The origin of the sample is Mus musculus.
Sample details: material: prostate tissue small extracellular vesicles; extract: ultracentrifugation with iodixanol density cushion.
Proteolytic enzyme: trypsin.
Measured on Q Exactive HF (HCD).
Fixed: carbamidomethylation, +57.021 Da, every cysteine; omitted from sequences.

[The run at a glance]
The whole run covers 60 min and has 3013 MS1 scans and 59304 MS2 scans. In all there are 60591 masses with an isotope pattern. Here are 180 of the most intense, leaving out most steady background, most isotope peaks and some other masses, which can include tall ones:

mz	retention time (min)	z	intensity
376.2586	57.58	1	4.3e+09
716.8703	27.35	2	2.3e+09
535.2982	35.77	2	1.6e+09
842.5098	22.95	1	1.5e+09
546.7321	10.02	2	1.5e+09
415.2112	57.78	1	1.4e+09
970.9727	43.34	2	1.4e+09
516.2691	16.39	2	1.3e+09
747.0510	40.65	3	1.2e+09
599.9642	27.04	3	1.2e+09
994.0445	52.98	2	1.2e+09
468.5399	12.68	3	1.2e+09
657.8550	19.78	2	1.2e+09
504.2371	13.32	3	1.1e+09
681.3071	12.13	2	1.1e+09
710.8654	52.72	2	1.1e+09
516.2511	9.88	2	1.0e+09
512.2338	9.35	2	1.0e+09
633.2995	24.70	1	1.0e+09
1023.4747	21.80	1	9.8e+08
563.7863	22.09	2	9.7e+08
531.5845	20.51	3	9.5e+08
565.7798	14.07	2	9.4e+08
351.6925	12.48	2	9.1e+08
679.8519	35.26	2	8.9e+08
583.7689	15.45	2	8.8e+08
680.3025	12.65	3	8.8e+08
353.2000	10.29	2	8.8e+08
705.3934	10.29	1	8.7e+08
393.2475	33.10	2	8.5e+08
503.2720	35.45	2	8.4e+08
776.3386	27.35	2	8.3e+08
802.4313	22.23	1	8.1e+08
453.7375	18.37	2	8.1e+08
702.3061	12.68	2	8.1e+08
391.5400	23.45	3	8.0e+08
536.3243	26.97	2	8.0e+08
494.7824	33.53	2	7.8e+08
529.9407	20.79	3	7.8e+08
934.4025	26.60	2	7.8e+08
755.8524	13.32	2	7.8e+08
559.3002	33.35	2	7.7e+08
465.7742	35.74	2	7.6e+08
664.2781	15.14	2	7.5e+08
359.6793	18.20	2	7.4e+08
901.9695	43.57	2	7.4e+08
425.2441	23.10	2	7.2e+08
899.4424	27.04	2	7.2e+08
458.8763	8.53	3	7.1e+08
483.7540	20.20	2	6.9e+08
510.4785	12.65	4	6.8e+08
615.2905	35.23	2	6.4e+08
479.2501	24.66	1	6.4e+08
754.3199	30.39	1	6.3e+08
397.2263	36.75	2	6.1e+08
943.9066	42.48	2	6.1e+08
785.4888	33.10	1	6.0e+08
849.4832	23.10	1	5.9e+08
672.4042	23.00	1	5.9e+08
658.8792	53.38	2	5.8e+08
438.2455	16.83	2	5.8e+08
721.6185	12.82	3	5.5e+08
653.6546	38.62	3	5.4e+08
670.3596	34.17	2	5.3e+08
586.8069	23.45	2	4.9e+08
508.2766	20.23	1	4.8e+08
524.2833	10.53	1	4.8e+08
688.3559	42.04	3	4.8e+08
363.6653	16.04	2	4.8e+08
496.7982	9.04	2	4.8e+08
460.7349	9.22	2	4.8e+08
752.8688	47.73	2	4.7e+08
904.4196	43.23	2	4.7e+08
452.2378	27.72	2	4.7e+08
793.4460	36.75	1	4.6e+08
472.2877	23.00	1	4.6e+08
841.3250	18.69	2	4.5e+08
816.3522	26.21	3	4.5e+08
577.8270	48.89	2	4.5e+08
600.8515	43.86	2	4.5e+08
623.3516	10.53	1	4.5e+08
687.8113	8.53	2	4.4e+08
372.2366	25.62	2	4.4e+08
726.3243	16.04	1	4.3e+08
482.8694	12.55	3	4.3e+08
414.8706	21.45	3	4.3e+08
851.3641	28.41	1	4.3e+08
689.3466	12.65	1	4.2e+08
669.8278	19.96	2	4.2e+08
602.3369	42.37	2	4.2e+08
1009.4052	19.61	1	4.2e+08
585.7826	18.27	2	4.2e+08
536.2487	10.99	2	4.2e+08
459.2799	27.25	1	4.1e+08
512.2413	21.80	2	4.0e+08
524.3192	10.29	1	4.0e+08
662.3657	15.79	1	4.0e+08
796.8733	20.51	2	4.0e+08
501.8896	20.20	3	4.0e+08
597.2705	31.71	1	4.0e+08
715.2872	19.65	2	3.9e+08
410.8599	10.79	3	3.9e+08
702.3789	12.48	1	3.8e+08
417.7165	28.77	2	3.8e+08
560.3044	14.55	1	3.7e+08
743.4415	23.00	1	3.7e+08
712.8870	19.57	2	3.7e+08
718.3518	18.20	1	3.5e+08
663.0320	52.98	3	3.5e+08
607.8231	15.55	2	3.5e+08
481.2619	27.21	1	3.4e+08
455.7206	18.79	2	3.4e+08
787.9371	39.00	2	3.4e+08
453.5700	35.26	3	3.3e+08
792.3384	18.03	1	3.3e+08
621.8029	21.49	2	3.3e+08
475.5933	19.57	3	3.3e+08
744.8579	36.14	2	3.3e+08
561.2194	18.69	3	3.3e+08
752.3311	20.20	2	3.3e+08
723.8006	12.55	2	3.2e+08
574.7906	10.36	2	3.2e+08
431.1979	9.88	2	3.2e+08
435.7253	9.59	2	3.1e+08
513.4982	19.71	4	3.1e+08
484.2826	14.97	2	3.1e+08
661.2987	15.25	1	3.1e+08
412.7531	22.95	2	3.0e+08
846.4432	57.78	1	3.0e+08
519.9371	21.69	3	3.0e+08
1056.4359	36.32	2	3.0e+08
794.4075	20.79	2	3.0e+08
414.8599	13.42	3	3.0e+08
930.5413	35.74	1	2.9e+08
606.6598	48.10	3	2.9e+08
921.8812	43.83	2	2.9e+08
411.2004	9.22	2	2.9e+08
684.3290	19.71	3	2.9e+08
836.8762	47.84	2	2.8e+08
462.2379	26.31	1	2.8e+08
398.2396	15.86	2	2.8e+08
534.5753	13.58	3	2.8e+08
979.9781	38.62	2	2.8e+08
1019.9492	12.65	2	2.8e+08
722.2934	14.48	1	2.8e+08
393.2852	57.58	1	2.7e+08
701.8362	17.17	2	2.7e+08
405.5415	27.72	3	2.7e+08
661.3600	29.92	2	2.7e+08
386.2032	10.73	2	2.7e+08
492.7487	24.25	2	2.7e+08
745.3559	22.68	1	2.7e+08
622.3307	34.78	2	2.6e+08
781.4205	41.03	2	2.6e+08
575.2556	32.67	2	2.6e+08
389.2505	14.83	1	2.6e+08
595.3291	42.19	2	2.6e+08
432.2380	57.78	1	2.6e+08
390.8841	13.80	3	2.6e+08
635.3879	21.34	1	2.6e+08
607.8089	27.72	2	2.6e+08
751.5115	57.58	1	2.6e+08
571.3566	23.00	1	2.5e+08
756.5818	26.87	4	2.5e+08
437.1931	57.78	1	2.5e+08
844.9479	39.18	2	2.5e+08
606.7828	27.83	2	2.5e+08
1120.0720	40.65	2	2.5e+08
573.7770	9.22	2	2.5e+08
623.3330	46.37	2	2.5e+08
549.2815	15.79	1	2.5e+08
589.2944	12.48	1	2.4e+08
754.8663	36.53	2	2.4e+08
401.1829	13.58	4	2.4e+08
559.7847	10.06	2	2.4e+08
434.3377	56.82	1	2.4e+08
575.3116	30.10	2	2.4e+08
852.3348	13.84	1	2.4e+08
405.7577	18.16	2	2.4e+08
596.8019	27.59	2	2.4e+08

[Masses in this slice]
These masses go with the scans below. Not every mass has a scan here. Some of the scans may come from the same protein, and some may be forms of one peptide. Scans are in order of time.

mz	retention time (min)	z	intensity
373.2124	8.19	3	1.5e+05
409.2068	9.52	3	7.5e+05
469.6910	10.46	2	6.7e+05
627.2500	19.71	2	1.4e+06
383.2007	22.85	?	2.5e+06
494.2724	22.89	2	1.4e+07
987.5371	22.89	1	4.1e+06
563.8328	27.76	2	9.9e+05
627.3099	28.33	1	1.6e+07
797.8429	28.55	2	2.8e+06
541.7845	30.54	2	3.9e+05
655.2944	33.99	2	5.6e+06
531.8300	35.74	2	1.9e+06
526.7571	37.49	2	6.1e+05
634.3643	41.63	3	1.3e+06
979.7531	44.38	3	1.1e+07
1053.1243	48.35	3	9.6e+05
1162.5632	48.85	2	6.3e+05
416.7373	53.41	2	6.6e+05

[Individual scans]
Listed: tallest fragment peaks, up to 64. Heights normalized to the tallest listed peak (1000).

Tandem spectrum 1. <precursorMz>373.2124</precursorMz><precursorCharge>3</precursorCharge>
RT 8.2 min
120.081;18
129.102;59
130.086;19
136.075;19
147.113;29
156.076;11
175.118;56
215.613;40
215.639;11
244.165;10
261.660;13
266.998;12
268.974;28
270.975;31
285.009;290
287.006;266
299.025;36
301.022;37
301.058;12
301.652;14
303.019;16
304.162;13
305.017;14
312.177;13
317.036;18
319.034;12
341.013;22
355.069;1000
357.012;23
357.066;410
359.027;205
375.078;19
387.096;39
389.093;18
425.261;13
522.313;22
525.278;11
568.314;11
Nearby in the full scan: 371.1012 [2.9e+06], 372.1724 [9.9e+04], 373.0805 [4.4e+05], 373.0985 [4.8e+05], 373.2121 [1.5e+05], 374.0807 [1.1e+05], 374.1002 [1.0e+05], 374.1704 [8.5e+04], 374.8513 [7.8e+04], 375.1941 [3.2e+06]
Candidate: PRPSSAPLHR
Assignment confidence: 0.85
Also possible: nothing close
Protein: Basement membrane-specific heparan sulfate proteoglycan core protein (Hspg2, Q05793)
Annotated peaks: y1 +R at 175.118 | y2 +H at 312.177 | y3 +L at 425.261 | y4 +P at 522.313 | y4++ at 261.660 | b5 at 525.278

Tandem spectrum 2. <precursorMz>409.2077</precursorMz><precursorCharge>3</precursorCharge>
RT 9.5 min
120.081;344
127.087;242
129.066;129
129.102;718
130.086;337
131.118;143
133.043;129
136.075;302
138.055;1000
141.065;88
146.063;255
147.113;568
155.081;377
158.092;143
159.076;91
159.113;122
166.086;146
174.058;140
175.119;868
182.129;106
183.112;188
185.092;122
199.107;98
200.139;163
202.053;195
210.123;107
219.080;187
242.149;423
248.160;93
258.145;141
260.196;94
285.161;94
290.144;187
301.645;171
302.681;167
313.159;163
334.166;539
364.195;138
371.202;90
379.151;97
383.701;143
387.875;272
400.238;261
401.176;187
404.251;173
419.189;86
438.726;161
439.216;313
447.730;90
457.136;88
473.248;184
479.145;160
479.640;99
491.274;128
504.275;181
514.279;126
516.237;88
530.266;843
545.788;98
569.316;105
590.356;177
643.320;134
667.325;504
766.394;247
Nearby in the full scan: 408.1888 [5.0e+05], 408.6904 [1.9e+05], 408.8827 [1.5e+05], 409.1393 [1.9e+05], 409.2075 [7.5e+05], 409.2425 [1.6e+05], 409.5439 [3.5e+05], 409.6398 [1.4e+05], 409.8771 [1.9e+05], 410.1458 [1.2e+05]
Candidate: AM[+15.9949]LQVHGGSGPR
Assignment confidence: 0.99
Also possible: nothing close
Protein: Basement membrane-specific heparan sulfate proteoglycan core protein (Hspg2, Q05793)
Annotated peaks: y1 +R at 175.119 | y5 at 473.248 | y6 +G at 530.266 | y7 +H at 667.325 | y7++ at 334.166 | y8 +V at 766.394 | y8++ at 383.701 | y9++ +Q at 447.730 | y10++ +L at 504.275 | b2 +AM[+15.9949] at 219.080 | y1-NH3 at 158.092 | y9-H2O++ at 438.726 | y9-NH3++ at 439.216 | b2-CH4SO at 155.081 | precursor-CH4SO+++ at 387.875

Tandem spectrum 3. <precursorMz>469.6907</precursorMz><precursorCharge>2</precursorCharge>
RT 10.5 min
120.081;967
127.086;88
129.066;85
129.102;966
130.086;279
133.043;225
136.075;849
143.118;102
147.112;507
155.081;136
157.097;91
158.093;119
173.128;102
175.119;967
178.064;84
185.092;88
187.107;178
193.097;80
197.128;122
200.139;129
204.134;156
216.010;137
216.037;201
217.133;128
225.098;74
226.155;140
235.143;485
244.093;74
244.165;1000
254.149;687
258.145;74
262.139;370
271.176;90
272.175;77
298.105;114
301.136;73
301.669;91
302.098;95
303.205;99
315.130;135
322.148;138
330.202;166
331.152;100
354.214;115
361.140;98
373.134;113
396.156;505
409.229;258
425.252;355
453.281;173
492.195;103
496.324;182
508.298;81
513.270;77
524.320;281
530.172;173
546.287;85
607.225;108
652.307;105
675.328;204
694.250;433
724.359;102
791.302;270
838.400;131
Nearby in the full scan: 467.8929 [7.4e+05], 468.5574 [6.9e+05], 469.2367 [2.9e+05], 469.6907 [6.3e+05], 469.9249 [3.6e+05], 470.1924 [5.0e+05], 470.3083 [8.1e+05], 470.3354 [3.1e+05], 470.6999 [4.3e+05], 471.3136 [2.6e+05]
Candidate: FPSDDDDK
Assignment confidence: 0.99
Also possible: nothing close
Protein: Anionic trypsin (Q29463, Bos taurus), a common contaminant
Annotated peaks: y1 +K at 147.112 | y2 +D at 262.139 | y4 +DD at 492.195 | y5 +D at 607.225 | y6 +S at 694.250 | y7 +P at 791.302 | y7++ at 396.156 | y1-H2O at 129.102 | y1-NH3 at 130.086 | a2 at 217.133 | int. PSDDD at 530.172 | imm(F) at 120.081

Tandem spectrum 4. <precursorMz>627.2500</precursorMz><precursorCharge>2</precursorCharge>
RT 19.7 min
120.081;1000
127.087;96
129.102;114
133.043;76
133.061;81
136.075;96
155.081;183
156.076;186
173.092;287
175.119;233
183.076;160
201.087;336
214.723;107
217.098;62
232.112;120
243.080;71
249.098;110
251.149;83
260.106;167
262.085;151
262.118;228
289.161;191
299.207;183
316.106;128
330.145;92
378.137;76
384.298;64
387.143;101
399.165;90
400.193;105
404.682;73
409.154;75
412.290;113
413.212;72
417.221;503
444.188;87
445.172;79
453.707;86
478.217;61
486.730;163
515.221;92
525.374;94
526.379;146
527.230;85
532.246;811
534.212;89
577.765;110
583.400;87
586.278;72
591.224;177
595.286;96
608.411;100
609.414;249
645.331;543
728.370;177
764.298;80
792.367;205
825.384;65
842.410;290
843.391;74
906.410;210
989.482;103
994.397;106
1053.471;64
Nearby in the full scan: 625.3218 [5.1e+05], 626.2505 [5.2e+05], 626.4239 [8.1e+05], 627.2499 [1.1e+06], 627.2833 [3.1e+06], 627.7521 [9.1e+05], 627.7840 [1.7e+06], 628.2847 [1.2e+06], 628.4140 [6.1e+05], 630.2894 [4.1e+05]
Candidate: VCTETEFACH
Assignment confidence: 0.90
Also possible: nothing close
Protein: Basement membrane-specific heparan sulfate proteoglycan core protein (Hspg2, Q05793)
Annotated peaks: y1 +H at 156.076 | y2 +C at 316.106 | y3 +A at 387.143 | y4 +F at 534.212 | y6 +TE at 764.298 | y8 +TE at 994.397 | b2 +VC at 260.106 | a2 at 232.112 | imm(F) at 120.081 | imm(C(cam)) at 133.043

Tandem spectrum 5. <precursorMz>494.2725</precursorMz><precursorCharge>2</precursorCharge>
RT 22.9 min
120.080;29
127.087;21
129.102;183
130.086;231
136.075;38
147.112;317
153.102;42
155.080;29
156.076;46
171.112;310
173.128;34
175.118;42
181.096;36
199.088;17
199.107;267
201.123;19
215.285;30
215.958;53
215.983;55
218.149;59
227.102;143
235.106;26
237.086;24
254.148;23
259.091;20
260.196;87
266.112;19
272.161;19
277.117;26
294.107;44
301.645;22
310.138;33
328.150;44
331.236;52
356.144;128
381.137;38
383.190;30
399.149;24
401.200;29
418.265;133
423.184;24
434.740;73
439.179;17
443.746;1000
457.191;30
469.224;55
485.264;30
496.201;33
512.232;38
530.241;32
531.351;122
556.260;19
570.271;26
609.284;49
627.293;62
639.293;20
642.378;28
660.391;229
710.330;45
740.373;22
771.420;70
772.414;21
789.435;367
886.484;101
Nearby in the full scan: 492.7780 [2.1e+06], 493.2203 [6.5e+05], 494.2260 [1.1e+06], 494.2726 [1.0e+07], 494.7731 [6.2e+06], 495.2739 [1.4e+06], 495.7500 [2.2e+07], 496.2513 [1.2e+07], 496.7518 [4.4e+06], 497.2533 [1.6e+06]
Candidate: TPEELSAIK
Assignment confidence: 0.99
Also possible: nothing close
Protein: Annexin A5 (Anxa5, P48036)
Annotated peaks: y1 +K at 147.112 | y2 +I at 260.196 | y3 +A at 331.236 | y4 +S at 418.265 | y5 +L at 531.351 | y6 +E at 660.391 | y7 +E at 789.435 | y8 +P at 886.484 | y8++ at 443.746 | b2 +TP at 199.107 | b3 +E at 328.150 | b4 +E at 457.191 | b5 +L at 570.271 | y1-H2O at 129.102 | y1-NH3 at 130.086 | y4-NH3++ at 201.123 | y6-H2O at 642.378 | y7-H2O at 771.420 | y7-NH3 at 772.414 | y8-H2O++ at 434.740 | b2-H2O at 181.096 | b3-H2O at 310.138 | b4-H2O at 439.179 | b6-H2O at 639.293 | b7-H2O at 710.330 | a2 at 171.112 | precursor-H2O++ at 485.264 | int. PE at 227.102 | int. LSA-H2O at 254.148 | int. EE at 259.091 | int. LSA at 272.161 | int. PEE at 356.144 | int. ELSA at 401.200 | int. PEELS at 556.260 | int. PEELSA at 627.293

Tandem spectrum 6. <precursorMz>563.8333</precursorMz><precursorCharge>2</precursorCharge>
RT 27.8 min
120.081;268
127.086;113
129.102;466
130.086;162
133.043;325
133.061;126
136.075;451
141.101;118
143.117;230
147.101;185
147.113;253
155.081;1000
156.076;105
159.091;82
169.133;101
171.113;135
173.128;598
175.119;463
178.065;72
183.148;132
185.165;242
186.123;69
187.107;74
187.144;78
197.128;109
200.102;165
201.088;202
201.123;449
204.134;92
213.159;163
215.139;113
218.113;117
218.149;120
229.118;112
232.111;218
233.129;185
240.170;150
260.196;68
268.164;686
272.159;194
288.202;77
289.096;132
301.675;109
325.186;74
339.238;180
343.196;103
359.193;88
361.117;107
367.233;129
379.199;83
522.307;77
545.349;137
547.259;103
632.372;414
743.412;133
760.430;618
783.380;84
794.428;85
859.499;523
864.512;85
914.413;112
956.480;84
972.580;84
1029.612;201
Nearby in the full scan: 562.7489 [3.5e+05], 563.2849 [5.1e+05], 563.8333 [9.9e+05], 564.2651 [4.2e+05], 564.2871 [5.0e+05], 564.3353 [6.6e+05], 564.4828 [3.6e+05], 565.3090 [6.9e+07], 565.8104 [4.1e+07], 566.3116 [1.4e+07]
Candidate: PGIVQSGSIIR
Assignment confidence: 0.99
Also possible: nothing close
Protein: a variant or close relative of Basement membrane-specific heparan sulfate proteoglycan core protein (Hspg2, Q05793)
Annotated peaks: y1 +R at 175.119 | y2 +I at 288.202 | y6 at 632.372 | y7 +Q at 760.430 | y8 +V at 859.499 | y9 +I at 972.580 | y10 +G at 1029.612 | b2 +PG at 155.081 | b3 +I at 268.164 | b4 +V at 367.233 | a2 at 127.086 | a3 at 240.170 | a4 at 339.238

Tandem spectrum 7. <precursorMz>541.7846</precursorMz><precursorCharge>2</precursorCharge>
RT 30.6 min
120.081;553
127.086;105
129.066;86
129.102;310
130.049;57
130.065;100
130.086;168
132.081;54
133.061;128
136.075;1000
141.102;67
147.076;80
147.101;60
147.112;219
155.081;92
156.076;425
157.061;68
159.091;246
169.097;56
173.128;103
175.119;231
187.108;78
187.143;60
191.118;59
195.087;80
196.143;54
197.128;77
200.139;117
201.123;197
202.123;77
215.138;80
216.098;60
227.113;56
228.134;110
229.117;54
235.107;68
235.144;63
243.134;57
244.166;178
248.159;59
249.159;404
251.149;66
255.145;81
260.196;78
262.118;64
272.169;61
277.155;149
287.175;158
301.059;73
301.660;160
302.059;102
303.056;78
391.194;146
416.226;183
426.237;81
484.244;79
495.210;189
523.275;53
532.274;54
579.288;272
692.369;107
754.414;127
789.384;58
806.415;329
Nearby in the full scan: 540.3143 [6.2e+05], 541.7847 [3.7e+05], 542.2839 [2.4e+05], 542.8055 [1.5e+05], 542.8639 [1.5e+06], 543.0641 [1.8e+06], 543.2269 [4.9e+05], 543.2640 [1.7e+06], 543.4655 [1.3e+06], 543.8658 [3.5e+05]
Candidate: YLNLYGSPR
Assignment confidence: 0.99
Also possible: nothing close
Protein: Myoferlin (Myof, Q69ZN7)
Annotated peaks: y1 +R at 175.119 | y2 +P at 272.169 | y4 +GS at 416.226 | y5 +Y at 579.288 | y6 +L at 692.369 | y7 +N at 806.415 | b2 +YL at 277.155 | b3 +N at 391.194 | y2-NH3 at 255.145 | y7-NH3 at 789.384 | a2 at 249.159 | imm(Y) at 136.075

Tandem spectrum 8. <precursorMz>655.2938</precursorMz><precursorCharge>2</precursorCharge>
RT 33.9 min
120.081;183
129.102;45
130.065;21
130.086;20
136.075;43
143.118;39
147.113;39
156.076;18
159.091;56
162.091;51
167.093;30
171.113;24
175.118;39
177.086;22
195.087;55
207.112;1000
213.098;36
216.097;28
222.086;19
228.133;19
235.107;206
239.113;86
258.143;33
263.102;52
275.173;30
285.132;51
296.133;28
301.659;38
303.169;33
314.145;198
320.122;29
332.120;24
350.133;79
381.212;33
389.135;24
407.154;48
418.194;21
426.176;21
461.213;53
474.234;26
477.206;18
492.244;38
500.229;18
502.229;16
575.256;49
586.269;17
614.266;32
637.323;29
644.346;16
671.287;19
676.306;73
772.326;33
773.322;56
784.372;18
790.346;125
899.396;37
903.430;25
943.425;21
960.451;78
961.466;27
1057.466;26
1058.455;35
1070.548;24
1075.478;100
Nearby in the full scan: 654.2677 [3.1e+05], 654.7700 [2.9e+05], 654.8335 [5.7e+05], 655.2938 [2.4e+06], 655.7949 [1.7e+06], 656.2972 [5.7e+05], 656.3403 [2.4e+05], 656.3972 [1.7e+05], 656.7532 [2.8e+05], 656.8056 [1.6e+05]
Candidate: AYDGLSLPEDTE
Assignment confidence: 0.50
Also possible: nothing close
Protein: Basement membrane-specific heparan sulfate proteoglycan core protein (Hspg2, Q05793), if the peptide is right
Annotated peaks: y7 at 790.346 | y8 +L at 903.430 | y9 +G at 960.451 | y10 +D at 1075.478 | b2 +AY at 235.107 | b3 +D at 350.133 | b4 +G at 407.154 | y10-H2O at 1057.466 | b3-H2O at 332.120 | b5-H2O at 502.229 | a2 at 207.112 | int. GL-CO at 143.118 | int. GL at 171.113 | int. GLS at 258.143 | imm(Y) at 136.075

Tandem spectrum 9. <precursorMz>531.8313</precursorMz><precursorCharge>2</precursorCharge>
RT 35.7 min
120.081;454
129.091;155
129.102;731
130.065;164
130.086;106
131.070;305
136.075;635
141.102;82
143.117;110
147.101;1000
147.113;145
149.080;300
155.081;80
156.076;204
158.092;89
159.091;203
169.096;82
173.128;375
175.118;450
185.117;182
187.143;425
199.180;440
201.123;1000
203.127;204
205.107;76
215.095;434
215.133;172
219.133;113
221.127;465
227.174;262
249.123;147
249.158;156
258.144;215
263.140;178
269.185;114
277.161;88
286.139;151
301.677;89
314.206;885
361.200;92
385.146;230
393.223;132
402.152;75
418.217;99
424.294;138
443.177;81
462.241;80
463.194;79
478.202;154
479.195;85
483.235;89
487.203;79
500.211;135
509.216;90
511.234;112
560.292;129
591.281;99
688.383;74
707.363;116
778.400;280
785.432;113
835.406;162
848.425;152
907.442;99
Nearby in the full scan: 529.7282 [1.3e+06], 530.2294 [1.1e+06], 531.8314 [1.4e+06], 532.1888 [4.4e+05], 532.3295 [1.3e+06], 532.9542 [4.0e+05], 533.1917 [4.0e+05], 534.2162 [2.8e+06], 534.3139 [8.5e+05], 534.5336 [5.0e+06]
Candidate: no confident match

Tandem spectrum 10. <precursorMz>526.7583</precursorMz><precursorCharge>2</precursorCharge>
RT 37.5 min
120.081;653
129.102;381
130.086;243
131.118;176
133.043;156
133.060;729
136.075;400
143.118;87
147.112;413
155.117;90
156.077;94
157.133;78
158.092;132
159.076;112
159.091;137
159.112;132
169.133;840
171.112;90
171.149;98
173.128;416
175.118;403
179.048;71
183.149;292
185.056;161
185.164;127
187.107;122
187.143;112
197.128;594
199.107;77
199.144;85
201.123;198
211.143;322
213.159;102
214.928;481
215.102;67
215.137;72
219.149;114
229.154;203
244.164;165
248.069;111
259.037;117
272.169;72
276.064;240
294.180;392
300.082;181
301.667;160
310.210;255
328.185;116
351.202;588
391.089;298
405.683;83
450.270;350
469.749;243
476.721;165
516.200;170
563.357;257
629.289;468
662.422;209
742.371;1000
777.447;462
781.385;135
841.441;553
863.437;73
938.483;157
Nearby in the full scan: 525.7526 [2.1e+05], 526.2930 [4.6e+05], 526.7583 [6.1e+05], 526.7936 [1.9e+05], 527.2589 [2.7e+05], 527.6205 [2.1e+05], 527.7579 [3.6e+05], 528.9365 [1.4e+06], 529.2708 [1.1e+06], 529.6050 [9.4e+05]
Candidate: DCDVLVGFK
Assignment confidence: 0.99
Also possible: nothing close
Protein: Serine incorporator 3 (Serinc3, Q9QZI9)
Annotated peaks: y1 +K at 147.112 | y2 +F at 294.180 | y3 +G at 351.202 | y4 +V at 450.270 | y5 +L at 563.357 | y6 +V at 662.422 | y7 +D at 777.447 | b2 +DC at 276.064 | b3 +D at 391.089 | y1-H2O at 129.102 | y1-NH3 at 130.086 | a2 at 248.069 | int. DVL at 328.185 | imm(F) at 120.081 | imm(C(cam)) at 133.043

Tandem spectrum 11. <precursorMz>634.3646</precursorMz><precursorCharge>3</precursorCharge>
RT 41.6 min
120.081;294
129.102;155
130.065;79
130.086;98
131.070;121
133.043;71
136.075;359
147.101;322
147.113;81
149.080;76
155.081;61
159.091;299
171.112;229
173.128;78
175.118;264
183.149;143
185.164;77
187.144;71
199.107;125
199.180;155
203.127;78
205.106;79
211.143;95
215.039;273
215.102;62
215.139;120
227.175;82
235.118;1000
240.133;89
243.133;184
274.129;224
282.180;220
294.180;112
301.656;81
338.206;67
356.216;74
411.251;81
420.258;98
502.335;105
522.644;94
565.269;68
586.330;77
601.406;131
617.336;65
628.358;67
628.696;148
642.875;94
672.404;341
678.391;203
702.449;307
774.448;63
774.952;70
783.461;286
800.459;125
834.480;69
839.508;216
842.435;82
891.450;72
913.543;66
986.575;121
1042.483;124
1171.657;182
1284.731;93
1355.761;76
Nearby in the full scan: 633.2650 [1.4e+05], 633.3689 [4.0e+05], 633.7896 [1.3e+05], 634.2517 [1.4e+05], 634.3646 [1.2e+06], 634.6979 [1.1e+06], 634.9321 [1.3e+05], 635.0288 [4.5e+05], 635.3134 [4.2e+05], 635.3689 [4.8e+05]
Candidate: HPTPLALGQFHTVTLLR
Assignment confidence: 0.99
Also possible: nothing close
Protein: Basement membrane-specific heparan sulfate proteoglycan core protein (Hspg2, Q05793)
Annotated peaks: y1 +R at 175.118 | y4 +TLL at 502.335 | y5 +V at 601.406 | y6 +T at 702.449 | y7 +H at 839.508 | y7++ at 420.258 | y8 +F at 986.575 | y10 +GQ at 1171.657 | y10++ at 586.330 | y11 +L at 1284.731 | y11++ at 642.875 | y12 +A at 1355.761 | y12++ at 678.391 | y14++ +PL at 783.461 | y14+++ at 522.644 | b2 +HP at 235.118 | b6 at 617.336 | y7-H2O++ at 411.251 | y14-H2O++ at 774.448 | y14-NH3++ at 774.952 | precursor-H2O+++ at 628.358 | int. LG at 171.112 | int. PL-CO at 183.149 | int. TL-CO at 187.144 | int. PT at 199.107 | int. LL-CO at 199.180 | int. PL at 211.143 | int. TL at 215.139 | int. LL at 227.175 | int. PLA at 282.180 | imm(F) at 120.081 | precursor-H2O+++ iso1 at 628.696

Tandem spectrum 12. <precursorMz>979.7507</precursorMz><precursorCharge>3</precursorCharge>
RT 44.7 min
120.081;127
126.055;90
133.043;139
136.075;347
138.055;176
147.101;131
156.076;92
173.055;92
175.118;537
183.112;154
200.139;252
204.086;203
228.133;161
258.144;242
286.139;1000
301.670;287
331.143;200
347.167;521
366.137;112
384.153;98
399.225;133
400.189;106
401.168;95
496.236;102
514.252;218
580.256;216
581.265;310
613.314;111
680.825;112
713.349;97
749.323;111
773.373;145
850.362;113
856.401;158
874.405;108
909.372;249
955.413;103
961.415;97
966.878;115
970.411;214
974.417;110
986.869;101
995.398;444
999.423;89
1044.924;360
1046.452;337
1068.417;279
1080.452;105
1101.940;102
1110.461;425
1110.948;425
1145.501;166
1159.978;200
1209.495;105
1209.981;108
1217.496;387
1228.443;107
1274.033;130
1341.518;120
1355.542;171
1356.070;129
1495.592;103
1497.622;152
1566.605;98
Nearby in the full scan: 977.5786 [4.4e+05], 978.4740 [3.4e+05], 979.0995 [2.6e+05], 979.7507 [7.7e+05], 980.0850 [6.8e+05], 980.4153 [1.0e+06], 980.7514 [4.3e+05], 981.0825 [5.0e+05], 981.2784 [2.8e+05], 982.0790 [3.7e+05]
Candidate: QVYEEEYGSNLEDDVVGDTSGYYQR with a sodium ion in place of a proton (+21.982 Da); the site is not settled
Assignment confidence: 0.40
Also possible: nothing close
Protein: Annexin A5 (Anxa5, P48036), if the peptide is right
Annotated peaks: y1 +R at 175.118 | y7 at 874.405 | y9 +GD at 1046.452 | y10 +V at 1145.501 | y17++ at 970.411 | y19++ +YG at 1080.452 | y21++ +EE at 1209.495 | y22++ +E at 1274.033 | y23++ +Y at 1355.542 | b2 +QV at 228.133 | y7-H2O at 856.401 | y17-H2O++ at 961.415 | b9-NH3 at 1068.417 | a2 at 200.139 | int. GYY at 384.153 | imm(Y) at 136.075

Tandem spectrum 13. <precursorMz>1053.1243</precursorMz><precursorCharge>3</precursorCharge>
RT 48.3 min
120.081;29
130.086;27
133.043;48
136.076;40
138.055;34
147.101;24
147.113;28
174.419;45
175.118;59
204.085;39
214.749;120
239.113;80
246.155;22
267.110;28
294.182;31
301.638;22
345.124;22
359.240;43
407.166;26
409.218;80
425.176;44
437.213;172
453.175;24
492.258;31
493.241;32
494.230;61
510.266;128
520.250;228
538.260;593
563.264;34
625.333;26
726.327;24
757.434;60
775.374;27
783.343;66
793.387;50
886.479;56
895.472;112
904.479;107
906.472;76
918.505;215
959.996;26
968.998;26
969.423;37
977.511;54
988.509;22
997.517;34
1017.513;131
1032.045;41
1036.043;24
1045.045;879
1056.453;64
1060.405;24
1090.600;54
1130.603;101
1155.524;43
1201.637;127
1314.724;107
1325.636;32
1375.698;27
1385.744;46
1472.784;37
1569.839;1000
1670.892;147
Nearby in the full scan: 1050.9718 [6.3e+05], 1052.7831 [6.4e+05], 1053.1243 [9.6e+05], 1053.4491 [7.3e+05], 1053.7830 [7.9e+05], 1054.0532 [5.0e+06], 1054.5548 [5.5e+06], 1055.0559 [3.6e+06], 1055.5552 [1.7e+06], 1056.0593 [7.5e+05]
Candidate: DSCQGDSGGPVACNGQLQGIVSWGYGCAQK as its M+1 isotope
Assignment confidence: 0.65
Also possible: DSCQGDSGGPVACN[+0.9840]GQLQGIVSWGYGCAQK, probability 0.20
A deamidated peptide is hard to tell from a heavier isotope of the unmodified one.
Protein: Anionic trypsin (Q29463, Bos taurus), a common contaminant
Annotated peaks, assuming the first: y1 +K at 147.113 | y5 at 563.264 | y6 +Y at 726.327 | y7 +G at 783.343 | y8 +W at 969.423 | y9 +S at 1056.453 | y10 +V at 1155.524 | y12 +GI at 1325.636 | b11 at 1060.405 | y1-NH3 at 130.086 | y14-NH3++ at 775.374 | imm(C(cam)) at 133.043 | imm(Y) at 136.076

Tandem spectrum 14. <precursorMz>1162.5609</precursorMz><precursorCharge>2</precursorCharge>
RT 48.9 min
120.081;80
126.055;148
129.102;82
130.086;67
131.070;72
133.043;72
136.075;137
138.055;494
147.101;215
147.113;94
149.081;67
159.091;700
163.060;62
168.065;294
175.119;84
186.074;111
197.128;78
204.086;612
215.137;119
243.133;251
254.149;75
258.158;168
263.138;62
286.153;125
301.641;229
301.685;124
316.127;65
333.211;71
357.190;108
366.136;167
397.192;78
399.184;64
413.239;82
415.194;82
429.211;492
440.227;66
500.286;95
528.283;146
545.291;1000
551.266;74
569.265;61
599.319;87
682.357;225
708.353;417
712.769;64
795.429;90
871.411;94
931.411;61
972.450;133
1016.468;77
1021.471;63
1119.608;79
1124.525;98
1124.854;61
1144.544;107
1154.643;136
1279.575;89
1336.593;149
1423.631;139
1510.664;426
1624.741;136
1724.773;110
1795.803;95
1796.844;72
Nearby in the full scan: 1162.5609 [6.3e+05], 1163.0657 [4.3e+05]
Candidate: LEWVATISSGGSYTYYPDSVK as its M+1 isotope
Assignment confidence: 0.99
Also possible: nothing close
Protein: Pterin-mimicking anti-idiotope heavy chain variable region (Q920E7)
Annotated peaks: y1 +K at 147.113 | y3 +SV at 333.211 | y5 +PD at 545.291 | y6 +Y at 708.353 | y7 +Y at 871.411 | y8 +T at 972.450 | y11 +GSY at 1279.575 | y12 +G at 1336.593 | y13 +S at 1423.631 | y14 +S at 1510.664 | y16 +TI at 1724.773 | y17 +A at 1795.803 | b2 +LE at 243.133 | b3 +W at 429.211 | b4 +V at 528.283 | b5 +A at 599.319 | y1-H2O at 129.102 | y1-NH3 at 130.086 | b6-H2O at 682.357 | b7-H2O at 795.429 | a2 at 215.137 | a4 at 500.286 | int. WV-CO at 258.158 | int. WV at 286.153 | int. EW at 316.127 | int. WVA at 357.190 | int. PDSV at 399.184 | int. EWV at 415.194 | imm(Y) at 136.075 | imm(W) at 159.091

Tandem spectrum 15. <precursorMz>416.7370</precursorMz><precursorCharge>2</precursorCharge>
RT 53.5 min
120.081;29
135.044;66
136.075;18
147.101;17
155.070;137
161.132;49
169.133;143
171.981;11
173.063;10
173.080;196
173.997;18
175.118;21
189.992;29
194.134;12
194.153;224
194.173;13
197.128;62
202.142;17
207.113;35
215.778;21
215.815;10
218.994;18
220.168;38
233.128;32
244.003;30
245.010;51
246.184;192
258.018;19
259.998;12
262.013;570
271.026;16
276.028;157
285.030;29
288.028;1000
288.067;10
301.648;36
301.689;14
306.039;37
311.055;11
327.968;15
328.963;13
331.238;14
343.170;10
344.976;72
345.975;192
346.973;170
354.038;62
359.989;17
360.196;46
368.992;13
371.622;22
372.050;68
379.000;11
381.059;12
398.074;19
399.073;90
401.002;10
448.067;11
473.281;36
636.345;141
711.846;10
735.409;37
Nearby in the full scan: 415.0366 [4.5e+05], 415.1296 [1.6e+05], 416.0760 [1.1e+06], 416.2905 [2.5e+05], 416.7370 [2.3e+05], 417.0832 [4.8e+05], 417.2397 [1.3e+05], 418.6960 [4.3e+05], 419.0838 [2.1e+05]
Candidate: VYPIANR
Assignment confidence: 0.40
Also possible: VPYIANR, probability 0.20
The order of two neighbouring residues is in doubt.
Protein: Cytochrome P450 3A (Cyp3a11, Q52L54), if the peptide is right
Annotated peaks, assuming the first: y1 +R at 175.118 | b3 +VYP at 360.196 | b4 +I at 473.281 | y3-NH3 at 343.170 | imm(Y) at 136.075

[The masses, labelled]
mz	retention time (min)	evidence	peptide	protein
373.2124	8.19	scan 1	PRPSSAPLHR	Hspg2
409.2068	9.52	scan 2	AM[+15.9949]LQVHGGSGPR	Hspg2
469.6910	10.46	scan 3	FPSDDDDK	Anionic trypsin (Q29463) of Bos taurus, a contaminant
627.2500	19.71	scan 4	VCTETEFACH	Hspg2
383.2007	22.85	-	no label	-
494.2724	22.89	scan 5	TPEELSAIK	Anxa5
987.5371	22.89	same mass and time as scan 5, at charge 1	TPEELSAIK	Anxa5
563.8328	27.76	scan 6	PGIVQSGSIIR	a variant or close relative of Hspg2
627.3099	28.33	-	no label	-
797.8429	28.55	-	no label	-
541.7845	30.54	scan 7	YLNLYGSPR	Myof
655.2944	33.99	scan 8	AYDGLSLPEDTE (uncertain)	Hspg2, if the peptide is right
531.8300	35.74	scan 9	no label	-
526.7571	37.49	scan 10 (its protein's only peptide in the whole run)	DCDVLVGFK	Serinc3 (rests on one peptide)
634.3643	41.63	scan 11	HPTPLALGQFHTVTLLR	Hspg2
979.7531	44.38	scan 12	QVYEEEYGSNLEDDVVGDTSGYYQR plus a sodium ion in place of a proton (+21.982 Da), site not determined (only a guess)	Anxa5, if the peptide is right
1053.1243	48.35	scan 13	DSCQGDSGGPVACNGQLQGIVSWGYGCAQK as its M+1 isotope (uncertain)	Anionic trypsin (Q29463) of Bos taurus, a contaminant
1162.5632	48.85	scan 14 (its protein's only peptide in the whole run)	LEWVATISSGGSYTYYPDSVK as its M+1 isotope	Pterin-mimicking anti-idiotope heavy chain variable region (Q920E7) (rests on one peptide)
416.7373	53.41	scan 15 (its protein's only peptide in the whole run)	VYPIANR (only a guess)	Cyp3a11, if the peptide is right (rests on one peptide)

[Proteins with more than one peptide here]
- Scans 1, 2, 4, 6 and 11: 5 peptides of Basement membrane-specific heparan sulfate proteoglycan core protein (Hspg2, Q05793) or of its close relatives. Scan 8 may belong here too.
- Scans 3 and 13: 2 peptides of Anionic trypsin (Q29463, Bos taurus), a common contaminant. These scans cover residues 16-23 and 194-223 of its 247 residues.